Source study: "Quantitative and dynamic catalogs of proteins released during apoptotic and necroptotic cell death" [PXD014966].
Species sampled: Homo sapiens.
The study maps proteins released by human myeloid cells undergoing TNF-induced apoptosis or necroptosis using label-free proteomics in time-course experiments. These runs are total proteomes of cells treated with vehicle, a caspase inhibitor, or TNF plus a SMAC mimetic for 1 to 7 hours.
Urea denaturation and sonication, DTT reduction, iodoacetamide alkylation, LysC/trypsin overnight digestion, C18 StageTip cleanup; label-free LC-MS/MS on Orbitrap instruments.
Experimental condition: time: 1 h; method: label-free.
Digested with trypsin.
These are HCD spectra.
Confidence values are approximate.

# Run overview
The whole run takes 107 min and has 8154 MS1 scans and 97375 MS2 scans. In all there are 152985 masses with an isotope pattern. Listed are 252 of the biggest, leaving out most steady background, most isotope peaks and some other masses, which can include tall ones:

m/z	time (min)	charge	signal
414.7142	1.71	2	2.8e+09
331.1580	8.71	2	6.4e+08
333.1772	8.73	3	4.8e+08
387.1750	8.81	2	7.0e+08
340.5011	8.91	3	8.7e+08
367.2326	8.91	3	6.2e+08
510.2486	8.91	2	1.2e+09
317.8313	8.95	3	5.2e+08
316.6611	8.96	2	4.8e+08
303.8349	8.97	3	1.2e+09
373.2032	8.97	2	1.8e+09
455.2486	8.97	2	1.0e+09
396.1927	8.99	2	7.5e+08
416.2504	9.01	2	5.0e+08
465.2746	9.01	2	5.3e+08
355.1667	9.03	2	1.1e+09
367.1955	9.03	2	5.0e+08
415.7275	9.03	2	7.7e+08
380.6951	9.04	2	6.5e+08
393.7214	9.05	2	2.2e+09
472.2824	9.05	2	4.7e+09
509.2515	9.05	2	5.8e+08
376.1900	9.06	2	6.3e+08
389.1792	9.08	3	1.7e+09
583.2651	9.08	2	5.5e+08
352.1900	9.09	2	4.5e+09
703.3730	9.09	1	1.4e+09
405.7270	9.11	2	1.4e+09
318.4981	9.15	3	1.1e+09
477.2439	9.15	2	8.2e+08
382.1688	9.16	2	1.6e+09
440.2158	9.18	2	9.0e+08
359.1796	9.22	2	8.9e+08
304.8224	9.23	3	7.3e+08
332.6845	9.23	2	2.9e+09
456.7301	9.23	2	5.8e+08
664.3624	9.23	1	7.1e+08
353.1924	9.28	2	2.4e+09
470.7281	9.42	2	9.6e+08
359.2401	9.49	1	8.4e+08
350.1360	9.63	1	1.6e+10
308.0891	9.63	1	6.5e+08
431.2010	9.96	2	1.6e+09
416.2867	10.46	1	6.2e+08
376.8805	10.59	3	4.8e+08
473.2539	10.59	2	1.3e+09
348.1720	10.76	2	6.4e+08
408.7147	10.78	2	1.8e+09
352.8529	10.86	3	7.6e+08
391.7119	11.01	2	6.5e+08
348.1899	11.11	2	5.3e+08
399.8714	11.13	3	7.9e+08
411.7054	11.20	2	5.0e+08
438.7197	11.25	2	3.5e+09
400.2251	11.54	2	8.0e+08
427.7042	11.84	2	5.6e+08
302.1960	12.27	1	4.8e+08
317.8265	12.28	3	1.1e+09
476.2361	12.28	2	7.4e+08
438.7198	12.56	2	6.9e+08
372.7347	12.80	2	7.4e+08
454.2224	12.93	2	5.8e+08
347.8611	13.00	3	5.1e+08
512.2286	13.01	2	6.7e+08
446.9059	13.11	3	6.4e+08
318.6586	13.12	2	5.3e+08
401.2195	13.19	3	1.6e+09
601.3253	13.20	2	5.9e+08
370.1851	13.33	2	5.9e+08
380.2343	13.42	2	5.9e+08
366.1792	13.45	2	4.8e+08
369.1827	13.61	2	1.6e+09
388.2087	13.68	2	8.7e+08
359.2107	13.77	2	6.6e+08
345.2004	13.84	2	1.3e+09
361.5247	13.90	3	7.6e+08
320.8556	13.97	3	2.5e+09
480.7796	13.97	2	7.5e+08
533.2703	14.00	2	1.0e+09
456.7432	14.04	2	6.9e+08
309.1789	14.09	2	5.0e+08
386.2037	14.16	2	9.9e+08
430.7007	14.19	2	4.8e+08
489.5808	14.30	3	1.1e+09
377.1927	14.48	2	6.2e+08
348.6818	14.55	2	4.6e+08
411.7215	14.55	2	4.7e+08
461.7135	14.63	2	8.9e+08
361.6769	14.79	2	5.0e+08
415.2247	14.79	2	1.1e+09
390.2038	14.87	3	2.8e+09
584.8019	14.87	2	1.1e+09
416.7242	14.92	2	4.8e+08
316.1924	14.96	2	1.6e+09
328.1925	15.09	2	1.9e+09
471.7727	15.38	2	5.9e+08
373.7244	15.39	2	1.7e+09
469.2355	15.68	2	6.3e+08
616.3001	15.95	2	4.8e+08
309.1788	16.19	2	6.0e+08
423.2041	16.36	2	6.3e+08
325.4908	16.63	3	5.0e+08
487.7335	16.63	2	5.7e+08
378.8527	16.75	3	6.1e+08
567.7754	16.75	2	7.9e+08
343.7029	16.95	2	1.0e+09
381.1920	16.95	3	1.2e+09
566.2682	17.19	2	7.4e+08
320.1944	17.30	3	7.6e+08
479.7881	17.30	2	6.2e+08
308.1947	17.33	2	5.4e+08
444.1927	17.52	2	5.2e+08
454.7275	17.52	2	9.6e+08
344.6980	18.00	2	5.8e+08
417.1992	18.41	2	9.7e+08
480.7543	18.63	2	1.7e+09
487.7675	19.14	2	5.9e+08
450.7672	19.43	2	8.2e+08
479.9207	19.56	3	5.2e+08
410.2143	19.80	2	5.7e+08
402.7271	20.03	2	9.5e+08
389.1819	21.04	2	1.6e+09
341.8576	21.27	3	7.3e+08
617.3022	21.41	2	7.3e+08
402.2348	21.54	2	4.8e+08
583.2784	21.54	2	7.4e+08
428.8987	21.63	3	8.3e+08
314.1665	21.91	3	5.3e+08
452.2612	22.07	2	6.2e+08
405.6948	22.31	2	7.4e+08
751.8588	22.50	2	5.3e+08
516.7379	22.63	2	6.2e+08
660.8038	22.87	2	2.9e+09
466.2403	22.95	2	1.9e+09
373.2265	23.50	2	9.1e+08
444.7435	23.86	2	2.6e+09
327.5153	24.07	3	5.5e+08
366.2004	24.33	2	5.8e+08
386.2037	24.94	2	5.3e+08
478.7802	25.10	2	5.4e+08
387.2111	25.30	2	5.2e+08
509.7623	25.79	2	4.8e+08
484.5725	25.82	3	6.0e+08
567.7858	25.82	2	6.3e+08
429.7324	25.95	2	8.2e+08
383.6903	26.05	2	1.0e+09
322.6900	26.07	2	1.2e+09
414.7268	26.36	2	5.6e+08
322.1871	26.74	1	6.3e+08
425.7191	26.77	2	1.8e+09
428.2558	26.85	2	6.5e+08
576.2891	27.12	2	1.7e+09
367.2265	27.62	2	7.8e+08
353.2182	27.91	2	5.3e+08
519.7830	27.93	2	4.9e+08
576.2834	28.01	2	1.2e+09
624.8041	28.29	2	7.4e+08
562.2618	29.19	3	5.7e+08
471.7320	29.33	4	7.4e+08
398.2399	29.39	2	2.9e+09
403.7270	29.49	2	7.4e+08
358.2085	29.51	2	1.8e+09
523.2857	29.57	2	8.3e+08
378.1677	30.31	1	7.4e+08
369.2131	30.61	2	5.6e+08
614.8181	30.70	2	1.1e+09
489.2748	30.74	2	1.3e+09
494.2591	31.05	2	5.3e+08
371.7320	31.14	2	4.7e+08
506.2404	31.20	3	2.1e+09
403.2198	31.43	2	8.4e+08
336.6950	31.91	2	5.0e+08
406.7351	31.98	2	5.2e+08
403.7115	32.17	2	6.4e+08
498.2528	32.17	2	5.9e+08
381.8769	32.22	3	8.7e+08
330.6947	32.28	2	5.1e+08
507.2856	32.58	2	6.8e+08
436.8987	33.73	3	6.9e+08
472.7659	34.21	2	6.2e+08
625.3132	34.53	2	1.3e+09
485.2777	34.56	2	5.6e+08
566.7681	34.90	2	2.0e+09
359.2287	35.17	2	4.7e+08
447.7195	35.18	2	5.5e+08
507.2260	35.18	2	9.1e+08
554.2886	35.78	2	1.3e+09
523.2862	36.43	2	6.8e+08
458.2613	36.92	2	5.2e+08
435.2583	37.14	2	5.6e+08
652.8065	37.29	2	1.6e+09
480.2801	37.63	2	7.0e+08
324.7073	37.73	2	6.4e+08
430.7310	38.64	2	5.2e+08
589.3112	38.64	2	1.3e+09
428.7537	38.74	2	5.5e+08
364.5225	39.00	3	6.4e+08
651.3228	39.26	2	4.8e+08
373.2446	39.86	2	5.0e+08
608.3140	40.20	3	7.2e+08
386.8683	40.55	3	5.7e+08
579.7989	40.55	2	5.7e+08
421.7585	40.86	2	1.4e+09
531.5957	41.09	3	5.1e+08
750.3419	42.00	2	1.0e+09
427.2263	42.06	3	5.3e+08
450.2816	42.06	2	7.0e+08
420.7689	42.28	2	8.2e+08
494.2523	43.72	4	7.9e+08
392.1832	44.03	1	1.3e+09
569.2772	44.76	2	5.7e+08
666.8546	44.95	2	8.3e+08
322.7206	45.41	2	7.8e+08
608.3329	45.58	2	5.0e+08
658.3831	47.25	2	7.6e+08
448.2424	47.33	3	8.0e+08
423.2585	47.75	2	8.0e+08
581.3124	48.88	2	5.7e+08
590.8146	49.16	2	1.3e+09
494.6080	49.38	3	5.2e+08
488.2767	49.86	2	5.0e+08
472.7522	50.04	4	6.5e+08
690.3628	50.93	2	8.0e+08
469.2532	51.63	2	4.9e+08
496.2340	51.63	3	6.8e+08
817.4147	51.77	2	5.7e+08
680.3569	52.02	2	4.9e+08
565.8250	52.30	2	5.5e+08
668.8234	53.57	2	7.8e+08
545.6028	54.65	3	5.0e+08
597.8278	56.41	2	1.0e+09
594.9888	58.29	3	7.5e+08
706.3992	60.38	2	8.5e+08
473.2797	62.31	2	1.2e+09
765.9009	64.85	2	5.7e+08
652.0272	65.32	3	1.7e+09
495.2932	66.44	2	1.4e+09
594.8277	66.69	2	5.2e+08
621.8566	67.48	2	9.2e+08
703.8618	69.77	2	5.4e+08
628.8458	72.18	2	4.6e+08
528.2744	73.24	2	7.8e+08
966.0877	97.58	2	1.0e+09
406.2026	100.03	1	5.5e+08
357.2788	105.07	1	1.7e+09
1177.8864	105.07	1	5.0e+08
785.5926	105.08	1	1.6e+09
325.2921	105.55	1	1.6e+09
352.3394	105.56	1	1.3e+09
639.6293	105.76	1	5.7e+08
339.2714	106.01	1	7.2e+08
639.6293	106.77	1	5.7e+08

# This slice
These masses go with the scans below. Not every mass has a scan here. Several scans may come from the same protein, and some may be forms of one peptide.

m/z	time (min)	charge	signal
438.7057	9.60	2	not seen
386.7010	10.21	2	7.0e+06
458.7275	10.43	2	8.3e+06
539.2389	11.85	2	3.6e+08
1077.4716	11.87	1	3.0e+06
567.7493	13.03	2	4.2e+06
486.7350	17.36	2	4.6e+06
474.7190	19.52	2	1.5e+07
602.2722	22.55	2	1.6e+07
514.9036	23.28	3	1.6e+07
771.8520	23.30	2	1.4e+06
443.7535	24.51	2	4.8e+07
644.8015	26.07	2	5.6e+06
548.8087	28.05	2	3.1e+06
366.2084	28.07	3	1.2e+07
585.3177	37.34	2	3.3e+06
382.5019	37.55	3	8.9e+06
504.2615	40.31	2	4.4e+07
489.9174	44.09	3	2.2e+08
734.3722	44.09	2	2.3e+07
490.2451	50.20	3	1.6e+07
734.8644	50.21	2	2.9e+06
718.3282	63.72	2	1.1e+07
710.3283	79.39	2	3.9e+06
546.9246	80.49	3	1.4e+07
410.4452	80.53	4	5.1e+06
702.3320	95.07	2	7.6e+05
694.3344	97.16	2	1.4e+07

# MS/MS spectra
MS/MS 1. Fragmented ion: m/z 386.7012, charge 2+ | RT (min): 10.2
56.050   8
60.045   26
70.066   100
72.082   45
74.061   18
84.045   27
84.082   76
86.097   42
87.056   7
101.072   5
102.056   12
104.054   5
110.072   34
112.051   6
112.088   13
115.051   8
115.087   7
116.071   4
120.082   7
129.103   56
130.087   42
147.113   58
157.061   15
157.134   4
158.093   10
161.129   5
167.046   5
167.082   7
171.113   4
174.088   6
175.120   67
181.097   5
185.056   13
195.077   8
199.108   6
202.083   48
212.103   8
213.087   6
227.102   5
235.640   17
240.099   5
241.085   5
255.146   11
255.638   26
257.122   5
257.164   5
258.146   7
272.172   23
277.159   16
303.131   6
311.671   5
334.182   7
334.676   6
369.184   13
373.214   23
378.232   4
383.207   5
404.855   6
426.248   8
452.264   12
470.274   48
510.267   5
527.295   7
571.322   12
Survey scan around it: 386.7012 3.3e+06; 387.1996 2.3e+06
Assigned peaks:
- y_1, 175.120
- y_2, 272.172
- y_4, 470.274
- y_4²⁺, 235.640
- y_5, 571.322
- b_2, 202.083
- b_3, 303.131
- y_1-NH3, 158.093
- y_2-NH3, 255.146
- y_4-H2O, 452.264
- y_5-H2O²⁺, 277.159
- y_6-H2O²⁺, 334.182
- y_6-NH3²⁺, 334.676
- b_2-NH3, 185.056
- a_1, 60.045
- a_2, 174.088
- internal-TP-CO, 171.113
- internal-TP-H2O, 181.097
- internal-TP, 199.108
- P immonium, 70.066
- T immonium, 74.061
- N immonium, 87.056
- R-NH3 immonium, 112.088
Proposed sequence: SNTPTPR
ID confidence: 98%
Source protein: Transducin-like enhancer protein 3 (TLE3, Q04726) (or a close relative)

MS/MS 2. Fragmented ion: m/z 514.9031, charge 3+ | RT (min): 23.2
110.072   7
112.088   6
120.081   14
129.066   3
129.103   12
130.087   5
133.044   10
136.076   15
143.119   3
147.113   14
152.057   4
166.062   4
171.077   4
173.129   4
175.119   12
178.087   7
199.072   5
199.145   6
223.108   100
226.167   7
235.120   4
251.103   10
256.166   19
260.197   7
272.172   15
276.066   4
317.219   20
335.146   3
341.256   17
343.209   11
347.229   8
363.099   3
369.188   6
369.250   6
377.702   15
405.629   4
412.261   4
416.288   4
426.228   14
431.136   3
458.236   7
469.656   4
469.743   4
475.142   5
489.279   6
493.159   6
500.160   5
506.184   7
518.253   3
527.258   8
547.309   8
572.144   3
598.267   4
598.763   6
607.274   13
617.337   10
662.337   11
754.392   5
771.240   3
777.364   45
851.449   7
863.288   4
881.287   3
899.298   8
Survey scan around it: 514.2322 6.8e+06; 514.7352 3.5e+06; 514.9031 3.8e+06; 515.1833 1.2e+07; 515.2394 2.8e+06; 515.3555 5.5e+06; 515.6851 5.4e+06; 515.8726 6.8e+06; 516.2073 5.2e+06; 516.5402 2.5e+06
Assigned peaks:
- y_1, 175.119
- y_4, 489.279
- y_5, 617.337
- y_6, 754.392
- y_6²⁺, 377.702
- y_7, 851.449
- y_7²⁺, 426.228
- y_8²⁺, 469.743
- y_9²⁺, 527.258
- y_10²⁺, 607.274
- y_6-NH3²⁺, 369.188
- y_9-H2O²⁺, 518.253
- y_10-H2O²⁺, 598.267
- y_10-NH3²⁺, 598.763
- b_2-H2O, 199.072
- internal-C(cam)DS, 363.099
- H immonium, 110.072
- R-NH3 immonium, 112.088
- C(cam) immonium, 133.044
Proposed sequence: ESLC(cam)DSPHQNLSR
ID confidence: 99%
Source protein: U2 snRNP-associated SURP motif-containing protein (U2SURP, O15042)

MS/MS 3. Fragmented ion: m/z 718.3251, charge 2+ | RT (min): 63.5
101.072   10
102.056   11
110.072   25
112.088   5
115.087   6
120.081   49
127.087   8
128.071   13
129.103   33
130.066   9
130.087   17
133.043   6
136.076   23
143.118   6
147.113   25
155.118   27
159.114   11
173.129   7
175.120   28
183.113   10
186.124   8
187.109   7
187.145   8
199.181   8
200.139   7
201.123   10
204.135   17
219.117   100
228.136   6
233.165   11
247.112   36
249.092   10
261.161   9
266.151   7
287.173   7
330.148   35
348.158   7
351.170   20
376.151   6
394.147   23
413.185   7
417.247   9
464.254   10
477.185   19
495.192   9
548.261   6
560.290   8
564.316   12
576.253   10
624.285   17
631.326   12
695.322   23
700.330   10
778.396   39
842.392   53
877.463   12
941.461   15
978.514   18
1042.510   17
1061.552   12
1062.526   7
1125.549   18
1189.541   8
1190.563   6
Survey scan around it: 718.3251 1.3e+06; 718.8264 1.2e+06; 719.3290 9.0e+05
Assigned peaks:
- y_1, 147.113
- y_2, 204.135
- y_3, 351.170
- y_4, 464.254
- y_5, 624.285
- y_6, 695.322
- y_7, 842.392
- y_8, 941.461
- y_9, 1042.510
- b_3, 394.147
- b_4, 495.192
- y_1-H2O, 129.103
- y_1-NH3, 130.087
- y_2-H2O, 186.124
- y_2-NH3, 187.109
- y_3-CH4SO, 287.173
- y_5-CH4SO, 560.290
- y_6-CH4SO, 631.326
- y_7-CH4SO, 778.396
- y_7-NH3²⁺, 413.185
- y_8-CH4SO, 877.463
- y_9-CH4SO, 978.514
- b_4-H2O, 477.185
- b_5-H2O, 576.253
- F immonium, 120.081
- C(cam) immonium, 133.043
Proposed sequence: MVM(diox)TVFAC(cam)LM(ox)GK
ID confidence: 80%
Also possible: M(diox)VMTVFAC(cam)LM(ox)GK [10%]
Source protein: Plastin-2 (LCP1, P13796) (or a close relative)

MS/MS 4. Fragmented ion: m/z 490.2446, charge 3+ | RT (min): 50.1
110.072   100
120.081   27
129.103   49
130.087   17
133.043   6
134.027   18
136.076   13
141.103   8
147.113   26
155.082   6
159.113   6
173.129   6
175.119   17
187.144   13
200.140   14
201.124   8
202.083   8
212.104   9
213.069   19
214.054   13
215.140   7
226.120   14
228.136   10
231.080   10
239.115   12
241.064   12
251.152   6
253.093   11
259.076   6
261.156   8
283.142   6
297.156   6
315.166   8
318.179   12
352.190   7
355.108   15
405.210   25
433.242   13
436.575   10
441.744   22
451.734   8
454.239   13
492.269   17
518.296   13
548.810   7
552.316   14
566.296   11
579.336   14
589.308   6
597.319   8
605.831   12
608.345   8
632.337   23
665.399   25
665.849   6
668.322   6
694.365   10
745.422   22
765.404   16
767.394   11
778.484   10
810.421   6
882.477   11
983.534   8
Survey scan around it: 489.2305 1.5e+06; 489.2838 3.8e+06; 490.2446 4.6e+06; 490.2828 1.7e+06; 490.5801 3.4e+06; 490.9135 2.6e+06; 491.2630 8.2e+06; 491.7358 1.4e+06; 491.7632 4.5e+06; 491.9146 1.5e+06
Assigned peaks:
- y_1, 147.113
- y_2, 261.156
- y_3, 318.179
- y_4, 405.210
- y_5, 518.296
- y_6, 632.337
- y_7, 745.422
- y_8, 882.477
- y_8²⁺, 441.744
- y_9, 983.534
- y_9²⁺, 492.269
- y_10²⁺, 548.810
- y_1-H2O, 129.103
- y_1-NH3, 130.087
- y_11-H2O²⁺, 597.319
- b_3-H2O, 355.108
- a_1, 133.043
- internal-NLS-H2O, 297.156
- internal-NLS, 315.166
- H immonium, 110.072
Proposed sequence: C(cam)PN(deam)LTHLNLSGNK
ID confidence: 65%
Source protein: Acidic leucine-rich nuclear phosphoprotein 32 family member A (ANP32A, P39687), if the peptide is right

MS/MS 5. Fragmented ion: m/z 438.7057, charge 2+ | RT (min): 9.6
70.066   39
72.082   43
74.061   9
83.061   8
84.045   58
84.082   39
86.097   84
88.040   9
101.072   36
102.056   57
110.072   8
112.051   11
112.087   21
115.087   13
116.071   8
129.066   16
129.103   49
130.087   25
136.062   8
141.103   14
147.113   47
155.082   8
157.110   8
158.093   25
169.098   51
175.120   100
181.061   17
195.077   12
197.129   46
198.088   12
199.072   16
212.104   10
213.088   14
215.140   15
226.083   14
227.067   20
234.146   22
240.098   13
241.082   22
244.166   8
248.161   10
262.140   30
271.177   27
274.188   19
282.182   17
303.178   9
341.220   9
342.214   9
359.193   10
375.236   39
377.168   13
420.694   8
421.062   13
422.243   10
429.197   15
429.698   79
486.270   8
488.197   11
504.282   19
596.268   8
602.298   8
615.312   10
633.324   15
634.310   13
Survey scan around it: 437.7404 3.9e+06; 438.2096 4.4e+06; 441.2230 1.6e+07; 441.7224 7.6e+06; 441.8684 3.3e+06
Assigned peaks:
- y_1, 175.120
- y_2, 274.188
- y_3, 375.236
- y_4, 504.282
- y_5, 633.324
- y_1-H2O, 157.110
- y_1-NH3, 158.093
- y_4-H2O, 486.270
- y_5-H2O, 615.312
- b_2-H2O, 226.083
- b_2-NH3, 227.067
- a_1, 101.072
- precursor-H2O²⁺, 429.698
- V immonium, 72.082
- T immonium, 74.061
- E-H2O immonium, 84.045
- D immonium, 88.040
- E immonium, 102.056
- R-NH3 immonium, 112.087
Proposed sequence: QDEETVR
ID confidence: 99%
Source protein: Switch-associated protein 70 (SWAP70, Q9UH65)

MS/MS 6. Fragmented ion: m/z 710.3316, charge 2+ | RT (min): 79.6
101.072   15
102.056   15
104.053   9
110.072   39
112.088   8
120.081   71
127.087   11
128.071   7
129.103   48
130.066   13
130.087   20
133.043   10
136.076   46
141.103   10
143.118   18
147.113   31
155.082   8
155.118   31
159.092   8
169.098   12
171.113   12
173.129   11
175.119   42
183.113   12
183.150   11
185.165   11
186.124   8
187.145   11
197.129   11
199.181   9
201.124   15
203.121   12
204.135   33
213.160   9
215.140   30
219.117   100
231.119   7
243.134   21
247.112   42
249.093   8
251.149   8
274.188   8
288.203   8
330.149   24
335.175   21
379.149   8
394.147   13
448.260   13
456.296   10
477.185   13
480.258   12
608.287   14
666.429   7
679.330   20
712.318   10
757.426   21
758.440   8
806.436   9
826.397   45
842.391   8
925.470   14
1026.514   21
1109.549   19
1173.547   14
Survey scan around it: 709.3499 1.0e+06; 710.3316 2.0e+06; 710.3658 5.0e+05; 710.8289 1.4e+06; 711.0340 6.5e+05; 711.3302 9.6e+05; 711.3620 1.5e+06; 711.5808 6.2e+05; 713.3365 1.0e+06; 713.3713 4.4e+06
Assigned peaks:
- y_1, 147.113
- y_2, 204.135
- y_3, 335.175
- y_4, 448.260
- y_5, 608.287
- y_6, 679.330
- y_7, 826.397
- y_8, 925.470
- y_9, 1026.514
- y_10, 1173.547
- b_2, 247.112
- b_3, 394.147
- y_1-H2O, 129.103
- y_1-NH3, 130.087
- y_2-H2O, 186.124
- y_10-CH4SO, 1109.549
- b_2-CH4SO, 183.113
- b_3-CH4SO, 330.149
- b_4-H2O, 477.185
- a_2, 219.117
- internal-TV-CO, 173.129
- internal-TV, 201.124
- internal-M(ox)T, 249.093
- M immonium, 104.053
- F immonium, 120.081
- C(cam) immonium, 133.043
Proposed sequence: M(ox)VM(ox)TVFAC(cam)LMGK
ID confidence: 99%
Source protein: Plastin-2 (LCP1, P13796) (or a close relative)

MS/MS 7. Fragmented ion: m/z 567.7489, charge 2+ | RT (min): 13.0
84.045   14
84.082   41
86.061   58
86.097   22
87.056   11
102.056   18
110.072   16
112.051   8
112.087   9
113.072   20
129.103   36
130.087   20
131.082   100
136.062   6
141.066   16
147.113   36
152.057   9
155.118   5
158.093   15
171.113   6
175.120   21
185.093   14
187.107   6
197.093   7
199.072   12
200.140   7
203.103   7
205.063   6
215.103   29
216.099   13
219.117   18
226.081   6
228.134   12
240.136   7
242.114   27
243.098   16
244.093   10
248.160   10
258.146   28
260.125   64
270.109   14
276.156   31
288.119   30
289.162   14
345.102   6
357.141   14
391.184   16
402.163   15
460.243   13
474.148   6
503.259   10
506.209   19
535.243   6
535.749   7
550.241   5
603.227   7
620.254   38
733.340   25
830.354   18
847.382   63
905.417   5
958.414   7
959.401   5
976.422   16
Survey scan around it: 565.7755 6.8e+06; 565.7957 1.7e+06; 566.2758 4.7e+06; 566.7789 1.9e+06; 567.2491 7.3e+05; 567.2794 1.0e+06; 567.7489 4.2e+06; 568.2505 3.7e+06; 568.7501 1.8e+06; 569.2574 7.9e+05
Assigned peaks:
- y_1, 147.113
- y_2, 276.156
- y_3, 391.184
- y_4, 506.209
- y_5, 620.254
- y_6, 733.340
- y_7, 847.382
- y_8, 976.422
- b_2, 288.119
- b_3, 402.163
- y_1-H2O, 129.103
- y_1-NH3, 130.087
- y_2-H2O, 258.146
- y_5-NH3, 603.227
- y_7-NH3, 830.354
- y_8-H2O, 958.414
- y_8-NH3, 959.401
- b_2-H2O, 270.109
- a_1, 131.082
- a_2, 260.125
- internal-NL-CO, 200.140
- internal-EN-CO, 216.099
- internal-EN-H2O, 226.081
- internal-NL, 228.134
- internal-EN, 244.093
- internal-NDDE, 474.148
- E-H2O immonium, 84.045
- K-NH3 immonium, 84.082
- L/I immonium, 86.097
- N immonium, 87.056
- E immonium, 102.056
Proposed sequence: (cam)-TENLNDDEK
ID confidence: 85%
Source protein: Plastin-2 (LCP1, P13796)

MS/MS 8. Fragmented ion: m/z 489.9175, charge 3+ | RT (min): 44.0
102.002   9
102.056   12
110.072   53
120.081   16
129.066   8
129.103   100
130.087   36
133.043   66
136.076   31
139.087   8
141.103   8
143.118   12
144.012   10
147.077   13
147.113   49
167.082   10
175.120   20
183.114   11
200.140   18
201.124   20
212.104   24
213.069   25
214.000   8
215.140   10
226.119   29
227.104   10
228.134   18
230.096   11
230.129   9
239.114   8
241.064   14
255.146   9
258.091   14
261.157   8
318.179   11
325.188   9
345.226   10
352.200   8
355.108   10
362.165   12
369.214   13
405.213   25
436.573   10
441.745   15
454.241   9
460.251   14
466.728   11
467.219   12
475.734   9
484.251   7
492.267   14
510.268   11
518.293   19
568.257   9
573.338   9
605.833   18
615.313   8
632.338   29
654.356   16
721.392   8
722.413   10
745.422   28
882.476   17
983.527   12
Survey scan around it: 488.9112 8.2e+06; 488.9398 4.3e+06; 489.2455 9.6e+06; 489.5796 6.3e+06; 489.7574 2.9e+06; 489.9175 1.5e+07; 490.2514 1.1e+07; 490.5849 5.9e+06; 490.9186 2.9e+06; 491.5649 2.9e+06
Assigned peaks:
- y_1, 147.113
- y_2, 261.157
- y_3, 318.179
- y_4, 405.213
- y_5, 518.293
- y_6, 632.338
- y_7, 745.422
- y_8, 882.476
- y_8²⁺, 441.745
- y_9, 983.527
- y_9²⁺, 492.267
- y_11²⁺, 605.833
- y_12²⁺, 654.356
- y_12³⁺, 436.573
- b_2, 258.091
- b_6²⁺, 362.165
- b_8²⁺, 475.734
- y_1-H2O, 129.103
- y_1-NH3, 130.087
- y_6-NH3, 615.313
- b_3-NH3, 355.108
- b_5-H2O, 568.257
- b_8-H2O²⁺, 466.728
- b_8-NH3²⁺, 467.219
- a_1, 133.043
- a_2, 230.096
- precursor-NH3³⁺, 484.251
- internal-LS-H2O, 183.114
- internal-NL-CO, 200.140
- internal-LS, 201.124
- internal-PN, 212.104
- internal-LT, 215.140
- internal-NL, 228.134
- internal-TH, 239.114
- internal-PNL, 325.188
- internal-LTH, 352.200
- H immonium, 110.072
Proposed sequence: C(cam)PNLTHLNLSGNK
ID confidence: 99%
Source protein: Acidic leucine-rich nuclear phosphoprotein 32 family member A (ANP32A, P39687)

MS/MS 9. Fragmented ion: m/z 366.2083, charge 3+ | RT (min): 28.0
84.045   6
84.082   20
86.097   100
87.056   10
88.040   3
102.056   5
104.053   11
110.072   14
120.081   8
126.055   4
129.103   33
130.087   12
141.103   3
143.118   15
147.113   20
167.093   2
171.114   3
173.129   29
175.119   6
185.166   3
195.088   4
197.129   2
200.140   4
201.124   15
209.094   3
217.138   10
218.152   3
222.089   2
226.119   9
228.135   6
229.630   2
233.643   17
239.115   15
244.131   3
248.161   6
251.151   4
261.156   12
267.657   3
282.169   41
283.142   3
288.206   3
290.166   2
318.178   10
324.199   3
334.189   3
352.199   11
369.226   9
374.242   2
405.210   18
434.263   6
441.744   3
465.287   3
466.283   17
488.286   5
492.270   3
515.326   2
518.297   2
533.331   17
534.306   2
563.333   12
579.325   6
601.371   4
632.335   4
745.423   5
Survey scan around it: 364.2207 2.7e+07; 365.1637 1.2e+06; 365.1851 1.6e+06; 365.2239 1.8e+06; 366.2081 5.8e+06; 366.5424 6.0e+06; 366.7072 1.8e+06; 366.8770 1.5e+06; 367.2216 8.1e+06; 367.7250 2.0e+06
Against scan 8, this peptide measures about 371.13 Da lighter. The peaks in common include that scan's y_2, y_3, y_4, y_5, y_6, y_7, y_8²⁺ and y_9²⁺. Shifted by that mass, divided by the ion's charge: that scan's b_8²⁺ to 290.166 (b_5²⁺ here).
Assigned peaks:
- y_1, 147.113
- y_2, 261.156
- y_3, 318.178
- y_4, 405.210
- y_5, 518.297
- y_6, 632.335
- y_7, 745.423
- y_8²⁺, 441.744
- y_9²⁺, 492.270
- b_3, 352.199
- b_4, 465.287
- b_5, 579.325
- b_5²⁺, 290.166
- y_1-H2O, 129.103
- y_1-NH3, 130.087
- y_2-NH3, 244.131
- b_2-H2O, 197.129
- b_3-H2O, 334.189
- K-NH3 immonium, 84.082
- L/I immonium, 86.097
- N immonium, 87.056
- H immonium, 110.072
Proposed sequence: LTHLNLSGNK
ID confidence: 99%
Source protein: Acidic leucine-rich nuclear phosphoprotein 32 family member A (ANP32A, P39687) (or a close relative)

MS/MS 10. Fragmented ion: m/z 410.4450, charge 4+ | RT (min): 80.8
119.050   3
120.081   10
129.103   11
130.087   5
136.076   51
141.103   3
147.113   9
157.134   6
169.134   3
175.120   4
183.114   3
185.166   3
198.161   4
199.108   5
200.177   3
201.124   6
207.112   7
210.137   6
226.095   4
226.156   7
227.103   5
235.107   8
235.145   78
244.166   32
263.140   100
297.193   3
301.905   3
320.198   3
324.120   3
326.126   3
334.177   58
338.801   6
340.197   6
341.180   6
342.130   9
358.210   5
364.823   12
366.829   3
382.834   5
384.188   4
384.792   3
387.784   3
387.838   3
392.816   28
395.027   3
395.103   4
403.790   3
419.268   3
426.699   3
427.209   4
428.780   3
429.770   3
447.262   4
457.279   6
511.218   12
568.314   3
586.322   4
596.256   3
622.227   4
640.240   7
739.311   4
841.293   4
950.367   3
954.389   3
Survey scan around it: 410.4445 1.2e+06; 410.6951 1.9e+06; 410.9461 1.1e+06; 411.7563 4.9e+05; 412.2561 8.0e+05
Assigned peaks:
- y_1, 147.113
- y_2, 244.166
- y_3, 358.210
- y_4, 457.279
- y_5, 586.322
- b_2, 263.140
- b_3, 334.177
- b_4, 447.262
- b_7, 841.293
- b_8, 954.389
- y_1-H2O, 129.103
- y_1-NH3, 130.087
- y_2-H2O, 226.156
- y_3-H2O, 340.197
- y_3-NH3, 341.180
- y_5-H2O, 568.314
- a_2, 235.145
- a_4, 419.268
- internal-YA-CO, 207.112
- internal-YA, 235.107
- Y immonium, 136.076
Proposed sequence: VYALPEDLVEVNPK with an iron(III) ion in place of three protons (+52.911 Da); the site is not settled
ID confidence: 90%
Source protein: Plastin-2 (LCP1, P13796)

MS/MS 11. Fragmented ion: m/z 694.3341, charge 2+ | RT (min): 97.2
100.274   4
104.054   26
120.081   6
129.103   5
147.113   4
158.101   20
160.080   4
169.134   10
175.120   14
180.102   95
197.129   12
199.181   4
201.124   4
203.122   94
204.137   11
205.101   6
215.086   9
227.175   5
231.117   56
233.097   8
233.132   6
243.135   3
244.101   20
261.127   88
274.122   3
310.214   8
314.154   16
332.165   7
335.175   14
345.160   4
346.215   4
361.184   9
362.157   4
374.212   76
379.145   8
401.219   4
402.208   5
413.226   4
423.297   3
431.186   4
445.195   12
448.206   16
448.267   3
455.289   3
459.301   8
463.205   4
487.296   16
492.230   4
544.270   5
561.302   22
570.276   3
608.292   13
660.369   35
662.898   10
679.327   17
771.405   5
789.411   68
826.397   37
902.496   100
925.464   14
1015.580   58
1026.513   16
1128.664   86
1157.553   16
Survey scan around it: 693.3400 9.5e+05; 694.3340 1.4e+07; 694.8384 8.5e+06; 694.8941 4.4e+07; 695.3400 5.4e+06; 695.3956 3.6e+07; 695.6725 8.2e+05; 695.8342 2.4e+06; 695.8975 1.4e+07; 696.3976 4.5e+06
Against scan 6, this peptide measures about 31.99 Da lighter. Shared peaks include that scan's y_1, y_2, y_3, y_5, y_6, y_7, y_8 and y_9. Shifted by that mass: scan 6's b_3 to 362.157.
Assigned peaks:
- y_1, 147.113
- y_2, 204.137
- y_3, 335.175
- y_5, 608.292
- y_6, 679.327
- y_7, 826.397
- y_8, 925.464
- y_9, 1026.513
- y_10, 1157.553
- b_2, 231.117
- b_3, 362.157
- b_4, 463.205
- y_1-H2O, 129.103
- y_10-H2O²⁺, 570.276
- b_4-H2O, 445.195
- a_2, 203.122
- internal-VMT-H2O, 314.154
- internal-VMT, 332.165
- internal-AC(cam)L, 345.160
- internal-FAC(cam), 379.145
- internal-FAC(cam)L, 492.230
- M immonium, 104.054
- F immonium, 120.081
Proposed sequence: MVMTVFAC(cam)LMGK
ID confidence: 99%
Source protein: Plastin-2 (LCP1, P13796) (or a close relative)
Probably mixed in: LM(ox)LLLEVISGER (2+, m/z 694.89): y_1 175.120, b_2 261.127, y_3 361.184, b_3 374.212, b_4 487.296, y_5 561.302, y_6 660.369, y_7 789.411, y_8 902.496, y_9 1015.580, y_10 1128.664

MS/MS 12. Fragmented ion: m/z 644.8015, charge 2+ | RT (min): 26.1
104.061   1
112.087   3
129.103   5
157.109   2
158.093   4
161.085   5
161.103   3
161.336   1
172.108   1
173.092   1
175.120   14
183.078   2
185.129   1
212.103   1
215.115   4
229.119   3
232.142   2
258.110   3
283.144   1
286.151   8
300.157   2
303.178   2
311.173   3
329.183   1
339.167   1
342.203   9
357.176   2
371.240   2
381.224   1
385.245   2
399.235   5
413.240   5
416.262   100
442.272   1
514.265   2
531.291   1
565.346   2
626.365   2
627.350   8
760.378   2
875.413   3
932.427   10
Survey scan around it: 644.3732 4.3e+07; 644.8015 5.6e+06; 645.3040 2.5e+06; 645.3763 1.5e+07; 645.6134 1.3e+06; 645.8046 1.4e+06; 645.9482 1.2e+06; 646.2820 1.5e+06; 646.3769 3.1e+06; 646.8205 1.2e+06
Assigned peaks:
- y_1, 175.120
- y_3, 371.240
- y_4, 442.272
- y_7, 760.378
- y_8, 875.413
- y_9, 932.427
- b_3, 258.110
- b_4, 357.176
- y_1-H2O, 157.109
- y_1-NH3, 158.093
- b_2-H2O, 183.078
- b_4-H2O, 339.167
- a_2, 173.092
- a_4, 329.183
- R-NH3 immonium, 112.087
Proposed sequence: EAGVGN(deam)GTC(cam)APVR
ID confidence: 99%
Source protein: m7GpppX diphosphatase (DCPS, Q96C86)

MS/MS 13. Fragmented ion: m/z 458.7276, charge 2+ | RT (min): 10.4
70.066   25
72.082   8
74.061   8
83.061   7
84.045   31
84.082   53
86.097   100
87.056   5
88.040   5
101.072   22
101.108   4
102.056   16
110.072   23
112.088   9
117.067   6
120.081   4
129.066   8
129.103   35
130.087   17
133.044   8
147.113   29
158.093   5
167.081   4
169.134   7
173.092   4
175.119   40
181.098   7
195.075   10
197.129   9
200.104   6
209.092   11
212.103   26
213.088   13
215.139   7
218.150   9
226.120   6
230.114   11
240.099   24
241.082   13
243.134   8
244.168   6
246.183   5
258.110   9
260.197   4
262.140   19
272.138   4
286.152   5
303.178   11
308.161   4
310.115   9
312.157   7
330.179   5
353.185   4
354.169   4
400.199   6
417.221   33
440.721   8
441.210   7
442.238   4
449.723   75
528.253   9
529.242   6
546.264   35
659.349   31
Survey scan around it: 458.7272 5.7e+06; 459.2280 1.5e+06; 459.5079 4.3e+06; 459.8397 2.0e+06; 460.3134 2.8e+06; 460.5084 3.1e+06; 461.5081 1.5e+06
Assigned peaks:
- y_1, 175.119
- y_2, 303.178
- y_3, 417.221
- y_4, 546.264
- y_5, 659.349
- y_5²⁺, 330.179
- b_2, 258.110
- y_1-NH3, 158.093
- y_2-NH3, 286.152
- y_3-NH3, 400.199
- y_4-H2O, 528.253
- y_4-NH3, 529.242
- b_2-H2O, 240.099
- b_2-NH3, 241.082
- b_3-H2O, 353.185
- b_3-NH3, 354.169
- a_1, 101.072
- a_2, 230.114
- precursor-H2O²⁺, 449.723
- internal-EL-CO, 215.139
- internal-EL, 243.134
- E-H2O immonium, 84.045
- L/I immonium, 86.097
- N immonium, 87.056
- E immonium, 102.056
- R-NH3 immonium, 112.088
Proposed sequence: QELENQR
ID confidence: 99%
Source protein: Switch-associated protein 70 (SWAP70, Q9UH65)

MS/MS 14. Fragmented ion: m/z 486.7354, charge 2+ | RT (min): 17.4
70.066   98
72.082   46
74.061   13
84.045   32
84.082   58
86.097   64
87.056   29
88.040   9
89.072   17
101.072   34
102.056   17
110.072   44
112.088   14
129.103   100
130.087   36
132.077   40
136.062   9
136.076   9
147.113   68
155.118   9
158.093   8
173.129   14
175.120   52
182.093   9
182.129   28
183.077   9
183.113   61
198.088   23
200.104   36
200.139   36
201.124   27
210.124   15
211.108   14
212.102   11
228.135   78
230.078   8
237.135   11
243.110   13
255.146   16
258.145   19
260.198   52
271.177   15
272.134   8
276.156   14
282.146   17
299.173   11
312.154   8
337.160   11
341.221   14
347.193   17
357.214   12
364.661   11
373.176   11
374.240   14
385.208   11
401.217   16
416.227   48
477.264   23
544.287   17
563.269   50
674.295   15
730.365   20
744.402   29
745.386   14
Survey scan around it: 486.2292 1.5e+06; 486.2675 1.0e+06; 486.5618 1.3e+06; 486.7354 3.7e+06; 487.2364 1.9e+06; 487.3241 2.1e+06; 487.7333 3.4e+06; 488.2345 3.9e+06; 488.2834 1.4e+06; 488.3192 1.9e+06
Assigned peaks:
- y_1, 147.113
- y_2, 276.156
- y_3, 347.193
- y_5, 563.269
- b_2, 211.108
- b_3, 282.146
- y_1-H2O, 129.103
- y_1-NH3, 130.087
- y_2-H2O, 258.145
- y_6-NH3, 674.295
- y_6-H2O²⁺, 337.160
- y_7-NH3²⁺, 373.176
- a_1, 84.045
- a_2, 183.113
- internal-VAQ, 299.173
- V immonium, 72.082
- K-NH3 immonium, 84.082
- Q immonium, 101.072
- E immonium, 102.056
Proposed sequence: (pyro)-QVAQSEAEK
ID confidence: 99%
Source protein: Zinc finger CCCH domain-containing protein 15 (ZC3H15, Q8WU90)

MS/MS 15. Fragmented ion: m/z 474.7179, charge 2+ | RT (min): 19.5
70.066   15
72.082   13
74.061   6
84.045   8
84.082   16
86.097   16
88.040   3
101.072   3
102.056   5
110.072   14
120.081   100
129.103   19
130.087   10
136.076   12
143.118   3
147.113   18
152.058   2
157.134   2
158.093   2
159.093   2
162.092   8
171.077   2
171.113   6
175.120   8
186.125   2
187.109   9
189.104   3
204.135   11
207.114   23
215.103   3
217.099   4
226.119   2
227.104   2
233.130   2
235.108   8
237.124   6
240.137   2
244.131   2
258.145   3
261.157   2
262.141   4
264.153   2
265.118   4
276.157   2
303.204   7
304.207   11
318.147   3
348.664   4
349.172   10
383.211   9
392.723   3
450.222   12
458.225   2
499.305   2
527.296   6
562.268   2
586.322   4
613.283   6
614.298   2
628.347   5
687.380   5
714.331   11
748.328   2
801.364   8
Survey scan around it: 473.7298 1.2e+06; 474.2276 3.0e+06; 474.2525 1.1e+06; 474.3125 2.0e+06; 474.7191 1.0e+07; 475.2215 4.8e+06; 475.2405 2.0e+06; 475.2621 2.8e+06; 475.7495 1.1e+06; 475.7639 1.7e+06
Assigned peaks:
- y_1, 147.113
- y_2, 262.141
- y_3, 349.172
- y_4, 450.222
- y_5, 613.283
- y_6, 714.331
- y_7, 801.364
- b_2, 235.108
- y_1-H2O, 129.103
- y_1-NH3, 130.087
- y_2-H2O, 244.131
- y_6-H2O²⁺, 348.664
- b_2-H2O, 217.099
- b_3-H2O, 318.147
- a_2, 207.114
- internal-TY-CO, 237.124
- internal-TY, 265.118
- T immonium, 74.061
- K-NH3 immonium, 84.082
- D immonium, 88.040
- F immonium, 120.081
- Y immonium, 136.076
Proposed sequence: FSTYTSDK
ID confidence: 99%
Source protein: Zinc finger CCCH domain-containing protein 15 (ZC3H15, Q8WU90)

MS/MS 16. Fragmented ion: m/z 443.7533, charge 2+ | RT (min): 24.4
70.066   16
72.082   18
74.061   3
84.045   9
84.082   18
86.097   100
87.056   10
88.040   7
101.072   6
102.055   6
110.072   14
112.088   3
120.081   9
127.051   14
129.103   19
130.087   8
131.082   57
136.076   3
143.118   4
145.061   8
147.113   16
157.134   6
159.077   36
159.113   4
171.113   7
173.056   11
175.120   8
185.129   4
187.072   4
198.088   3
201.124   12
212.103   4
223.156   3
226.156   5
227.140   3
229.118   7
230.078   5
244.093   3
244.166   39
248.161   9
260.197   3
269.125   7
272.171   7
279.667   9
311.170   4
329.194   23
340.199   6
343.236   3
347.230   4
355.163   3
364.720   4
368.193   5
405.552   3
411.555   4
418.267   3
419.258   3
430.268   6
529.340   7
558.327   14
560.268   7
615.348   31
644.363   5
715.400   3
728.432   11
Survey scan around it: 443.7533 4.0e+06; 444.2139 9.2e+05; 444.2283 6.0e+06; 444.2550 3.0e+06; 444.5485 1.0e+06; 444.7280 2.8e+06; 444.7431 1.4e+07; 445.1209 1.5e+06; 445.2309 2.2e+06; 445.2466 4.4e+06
Assigned peaks:
- y_1, 147.113
- y_2, 248.161
- y_3, 347.230
- y_5, 558.327
- y_5²⁺, 279.667
- y_6, 615.348
- y_7, 728.432
- y_7²⁺, 364.720
- b_2, 159.077
- y_1-H2O, 129.103
- y_1-NH3, 130.087
- b_4-H2O, 311.170
- a_2, 131.082
- a_3, 244.166
- internal-LG-CO, 143.118
- internal-AL-CO, 157.134
- internal-LG, 171.113
- internal-AL, 185.129
- internal-VT, 201.124
- internal-PN, 212.103
- internal-GPN, 269.125
- internal-GPNV, 368.193
- P immonium, 70.066
- V immonium, 72.082
- T immonium, 74.061
- K-NH3 immonium, 84.082
- L/I immonium, 86.097
- N immonium, 87.056
Proposed sequence: SALGPNVTK
ID confidence: 99%
Source protein: Zinc finger CCCH domain-containing protein 15 (ZC3H15, Q8WU90)

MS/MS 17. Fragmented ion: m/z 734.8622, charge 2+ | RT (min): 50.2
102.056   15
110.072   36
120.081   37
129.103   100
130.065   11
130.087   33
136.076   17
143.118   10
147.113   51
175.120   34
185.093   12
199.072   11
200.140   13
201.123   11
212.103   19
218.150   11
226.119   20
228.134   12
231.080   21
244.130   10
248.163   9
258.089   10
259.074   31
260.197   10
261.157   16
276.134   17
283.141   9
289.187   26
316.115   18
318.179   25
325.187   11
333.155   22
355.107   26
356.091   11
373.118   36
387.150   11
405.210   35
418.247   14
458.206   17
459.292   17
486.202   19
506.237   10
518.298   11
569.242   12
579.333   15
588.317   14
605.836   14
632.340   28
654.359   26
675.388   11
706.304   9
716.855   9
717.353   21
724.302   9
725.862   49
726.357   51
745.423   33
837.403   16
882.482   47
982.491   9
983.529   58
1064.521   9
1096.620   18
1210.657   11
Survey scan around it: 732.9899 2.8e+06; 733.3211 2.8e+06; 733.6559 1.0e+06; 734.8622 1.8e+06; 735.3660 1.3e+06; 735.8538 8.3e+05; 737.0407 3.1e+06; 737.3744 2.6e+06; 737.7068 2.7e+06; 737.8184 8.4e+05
Assigned peaks: no assignments
Proposed sequence: no reliable match

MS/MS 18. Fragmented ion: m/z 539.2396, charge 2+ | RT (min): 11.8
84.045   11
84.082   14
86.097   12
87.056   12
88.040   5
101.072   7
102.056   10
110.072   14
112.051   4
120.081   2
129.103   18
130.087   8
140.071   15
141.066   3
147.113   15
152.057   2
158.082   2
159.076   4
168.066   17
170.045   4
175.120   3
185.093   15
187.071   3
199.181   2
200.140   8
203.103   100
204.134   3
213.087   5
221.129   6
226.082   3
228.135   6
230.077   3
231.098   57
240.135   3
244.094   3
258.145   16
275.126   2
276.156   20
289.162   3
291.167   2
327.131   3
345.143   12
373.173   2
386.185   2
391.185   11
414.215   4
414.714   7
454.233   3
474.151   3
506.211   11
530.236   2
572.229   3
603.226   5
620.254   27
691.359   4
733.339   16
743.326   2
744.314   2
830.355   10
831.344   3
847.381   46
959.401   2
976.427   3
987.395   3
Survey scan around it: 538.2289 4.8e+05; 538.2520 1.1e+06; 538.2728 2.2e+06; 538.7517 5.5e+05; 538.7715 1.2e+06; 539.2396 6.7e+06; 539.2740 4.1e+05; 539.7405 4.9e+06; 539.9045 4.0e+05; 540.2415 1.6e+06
Against scan 7, this peptide measures about 57.02 Da lighter. The peaks in common include scan 7's y_1, y_2, y_3, y_4, y_5, y_6, y_7 and y_8. Shifted by that mass: scan 7's b_2 to 231.098, b_3 to 345.143.
Assigned peaks:
- y_1, 147.113
- y_2, 276.156
- y_3, 391.185
- y_4, 506.211
- y_5, 620.254
- y_6, 733.339
- y_7, 847.381
- y_8, 976.427
- b_2, 231.098
- b_3, 345.143
- y_1-H2O, 129.103
- y_1-NH3, 130.087
- y_2-H2O, 258.145
- y_3-H2O, 373.173
- y_5-NH3, 603.226
- y_7-NH3, 830.355
- y_8-NH3, 959.401
- b_2-H2O, 213.087
- b_3-H2O, 327.131
- a_2, 203.103
- precursor-H2O²⁺, 530.236
- internal-NL-CO, 200.140
- internal-EN-H2O, 226.082
- internal-NL, 228.135
- internal-ND, 230.077
- internal-EN, 244.094
- internal-NDDE, 474.151
- E-H2O immonium, 84.045
- K-NH3 immonium, 84.082
- L/I immonium, 86.097
- N immonium, 87.056
- D immonium, 88.040
- E immonium, 102.056
Proposed sequence: TENLNDDEK
ID confidence: 99%
Source protein: Plastin-2 (LCP1, P13796)

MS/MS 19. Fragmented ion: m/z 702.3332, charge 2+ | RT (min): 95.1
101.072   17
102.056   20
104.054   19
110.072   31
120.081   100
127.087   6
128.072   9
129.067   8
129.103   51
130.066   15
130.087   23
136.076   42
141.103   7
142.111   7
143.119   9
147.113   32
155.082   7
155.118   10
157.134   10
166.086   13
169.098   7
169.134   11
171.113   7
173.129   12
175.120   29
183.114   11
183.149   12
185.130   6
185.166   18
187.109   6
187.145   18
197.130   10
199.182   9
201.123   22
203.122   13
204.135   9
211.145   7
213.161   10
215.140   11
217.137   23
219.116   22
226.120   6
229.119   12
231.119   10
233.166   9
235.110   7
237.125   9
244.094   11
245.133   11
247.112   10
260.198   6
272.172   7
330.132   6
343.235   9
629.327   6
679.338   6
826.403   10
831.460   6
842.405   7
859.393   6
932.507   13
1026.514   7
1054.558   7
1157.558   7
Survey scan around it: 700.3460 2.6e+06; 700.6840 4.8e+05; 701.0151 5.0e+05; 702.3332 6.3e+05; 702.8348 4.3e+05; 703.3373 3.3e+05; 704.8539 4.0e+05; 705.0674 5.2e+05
Compared with scan 6, this peptide measures about 16.00 Da lighter. The peaks in common include scan 6's b_2, y_1, y_2, y_7 and y_9. Shifted by that mass: scan 6's y_10 to 1157.558.
Assigned peaks:
- y_1, 147.113
- y_2, 204.135
- y_7, 826.403
- y_9, 1026.514
- y_10, 1157.558
- b_2, 247.112
- y_1-H2O, 129.103
- y_1-NH3, 130.087
- y_2-NH3, 187.109
- b_2-CH4SO, 183.114
- a_2, 219.116
- M immonium, 104.054
- F immonium, 120.081
Proposed sequence: M(ox)VMTVFAC(cam)LMGK
ID confidence: 90%
Also possible: MVM(ox)TVFAC(cam)LMGK [5%]
Source protein: Plastin-2 (LCP1, P13796) (or a close relative)

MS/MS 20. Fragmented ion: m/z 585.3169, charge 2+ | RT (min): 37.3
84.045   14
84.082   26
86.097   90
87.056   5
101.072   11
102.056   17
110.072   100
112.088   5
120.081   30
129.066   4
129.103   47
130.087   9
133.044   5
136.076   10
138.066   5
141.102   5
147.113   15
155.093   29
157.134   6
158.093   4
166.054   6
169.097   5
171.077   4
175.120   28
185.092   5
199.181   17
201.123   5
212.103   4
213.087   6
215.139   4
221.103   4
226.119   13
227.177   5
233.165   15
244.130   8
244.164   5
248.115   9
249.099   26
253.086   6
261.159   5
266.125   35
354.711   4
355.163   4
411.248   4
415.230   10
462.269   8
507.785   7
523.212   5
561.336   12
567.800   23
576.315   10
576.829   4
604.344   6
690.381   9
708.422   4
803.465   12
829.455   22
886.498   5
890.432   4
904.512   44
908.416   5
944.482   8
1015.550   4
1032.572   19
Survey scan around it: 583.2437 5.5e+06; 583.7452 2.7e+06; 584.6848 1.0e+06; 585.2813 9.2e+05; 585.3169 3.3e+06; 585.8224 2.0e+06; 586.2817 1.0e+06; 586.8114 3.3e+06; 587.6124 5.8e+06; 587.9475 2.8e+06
Assigned peaks:
- y_1, 175.120
- y_4, 462.269
- y_5, 561.336
- y_6, 690.381
- y_7, 803.465
- y_8, 904.512
- y_9, 1032.572
- b_2, 266.125
- y_1-NH3, 158.093
- y_8-H2O, 886.498
- y_9-NH3, 1015.550
- y_9-H2O²⁺, 507.785
- b_2-H2O, 248.115
- b_2-NH3, 249.099
- precursor-H2O²⁺, 576.315
- internal-SL, 201.123
- internal-TL, 215.139
- E-H2O immonium, 84.045
- L/I immonium, 86.097
- Q immonium, 101.072
- E immonium, 102.056
- H immonium, 110.072
- R-NH3 immonium, 112.088
Proposed sequence: HQTLEVSLSR
ID confidence: 99%
Source protein: NFATC2-interacting protein (NFATC2IP, Q8NCF5)

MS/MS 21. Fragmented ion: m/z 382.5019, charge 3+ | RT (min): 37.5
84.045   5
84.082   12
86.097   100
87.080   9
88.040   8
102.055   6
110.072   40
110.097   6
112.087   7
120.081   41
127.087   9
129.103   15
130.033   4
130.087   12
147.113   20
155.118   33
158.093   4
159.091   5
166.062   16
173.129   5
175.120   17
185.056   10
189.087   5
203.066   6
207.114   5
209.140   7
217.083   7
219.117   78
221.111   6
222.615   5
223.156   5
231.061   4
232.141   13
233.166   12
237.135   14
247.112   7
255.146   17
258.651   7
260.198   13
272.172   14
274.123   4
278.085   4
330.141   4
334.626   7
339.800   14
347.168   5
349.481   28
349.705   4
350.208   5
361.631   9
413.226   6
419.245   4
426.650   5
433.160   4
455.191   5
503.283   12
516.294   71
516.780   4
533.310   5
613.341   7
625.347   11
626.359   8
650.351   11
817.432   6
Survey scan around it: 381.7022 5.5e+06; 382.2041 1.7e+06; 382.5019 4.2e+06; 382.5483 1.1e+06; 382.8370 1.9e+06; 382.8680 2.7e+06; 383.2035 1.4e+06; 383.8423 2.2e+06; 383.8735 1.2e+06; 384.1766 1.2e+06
Assigned peaks:
- y_1, 175.120
- y_2, 232.141
- y_3, 347.168
- y_4²⁺, 222.615
- y_8²⁺, 455.191
- y_9³⁺, 349.481
- b_2, 237.135
- y_1-NH3, 158.093
- y_3-NH3, 330.141
- a_2, 209.140
- L/I immonium, 86.097
- D immonium, 88.040
- H immonium, 110.072
- R-NH3 immonium, 112.087
Proposed sequence: VHIEIGPDGR, carrying an iron(III) ion in place of three protons (+52.911 Da) at an undetermined site
ID confidence: 55%
Source protein: Heterogeneous nuclear ribonucleoprotein H (HNRNPH1, P31943) (or a close relative), if the peptide is right

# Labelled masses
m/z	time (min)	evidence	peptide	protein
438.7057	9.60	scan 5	QDEETVR	SWAP70
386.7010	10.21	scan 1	SNTPTPR	TLE3 (or a close relative)
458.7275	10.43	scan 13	QELENQR	SWAP70
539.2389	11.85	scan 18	TENLNDDEK	LCP1
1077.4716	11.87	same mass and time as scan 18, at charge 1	TENLNDDEK	LCP1
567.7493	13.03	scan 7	(cam)-TENLNDDEK	LCP1
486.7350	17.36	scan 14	(pyro)-QVAQSEAEK	ZC3H15
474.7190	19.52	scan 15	FSTYTSDK	ZC3H15
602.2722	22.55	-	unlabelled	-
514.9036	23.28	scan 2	ESLC(cam)DSPHQNLSR	U2SURP
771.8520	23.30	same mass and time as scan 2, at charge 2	ESLC(cam)DSPHQNLSR	U2SURP
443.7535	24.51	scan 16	SALGPNVTK	ZC3H15
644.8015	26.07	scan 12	EAGVGN(deam)GTC(cam)APVR	DCPS
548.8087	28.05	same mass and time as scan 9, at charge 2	LTHLNLSGNK	ANP32A (or a close relative)
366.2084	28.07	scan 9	LTHLNLSGNK	ANP32A (or a close relative)
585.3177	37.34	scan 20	HQTLEVSLSR	NFATC2IP
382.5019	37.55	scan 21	VHIEIGPDGR plus an iron(III) ion in place of three protons (+52.911 Da), site not determined (uncertain)	HNRNPH1 (or a close relative), if the peptide is right
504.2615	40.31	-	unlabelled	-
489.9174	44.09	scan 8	C(cam)PNLTHLNLSGNK	ANP32A
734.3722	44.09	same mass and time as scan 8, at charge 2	C(cam)PNLTHLNLSGNK	ANP32A
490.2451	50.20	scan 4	C(cam)PN(deam)LTHLNLSGNK (uncertain)	ANP32A, if the peptide is right
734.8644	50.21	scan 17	unlabelled	-
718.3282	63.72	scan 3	MVM(diox)TVFAC(cam)LM(ox)GK (site uncertain)	LCP1 (or a close relative)
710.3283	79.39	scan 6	M(ox)VM(ox)TVFAC(cam)LMGK	LCP1 (or a close relative)
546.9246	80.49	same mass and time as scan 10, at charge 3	VYALPEDLVEVNPK + an iron(III) ion in place of three protons (+52.911 Da) (site open)	LCP1
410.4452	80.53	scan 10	VYALPEDLVEVNPK and an iron(III) ion in place of three protons (+52.911 Da), position not fixed by the fragments	LCP1
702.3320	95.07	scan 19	M(ox)VMTVFAC(cam)LMGK (site uncertain)	LCP1 (or a close relative)
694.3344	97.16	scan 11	MVMTVFAC(cam)LMGK	LCP1 (or a close relative)

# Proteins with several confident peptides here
- Scans 3, 6, 7, 10, 11, 18 and 19: 3 peptides of Plastin-2 (LCP1, P13796). These scans cover residues 571-579 and 597-622 of its 627 residues. 1 of the peptides could also come from a close relative.
- Scans 5 and 13: 2 peptides of Switch-associated protein 70 (SWAP70, Q9UH65). These scans cover residues 441-447 and 483-489 of its 585 residues.
- Scans 8 and 9: 2 peptides of Acidic leucine-rich nuclear phosphoprotein 32 family member A (ANP32A, P39687). These scans cover residues 87-99 of its 249 residues. 1 of the peptides could also come from a close relative. Scan 4 may belong here too.
- Scans 14, 15 and 16: 3 peptides of Zinc finger CCCH domain-containing protein 15 (ZC3H15, Q8WU90). These scans cover residues 59-67, 241-249 and 355-362 of its 426 residues.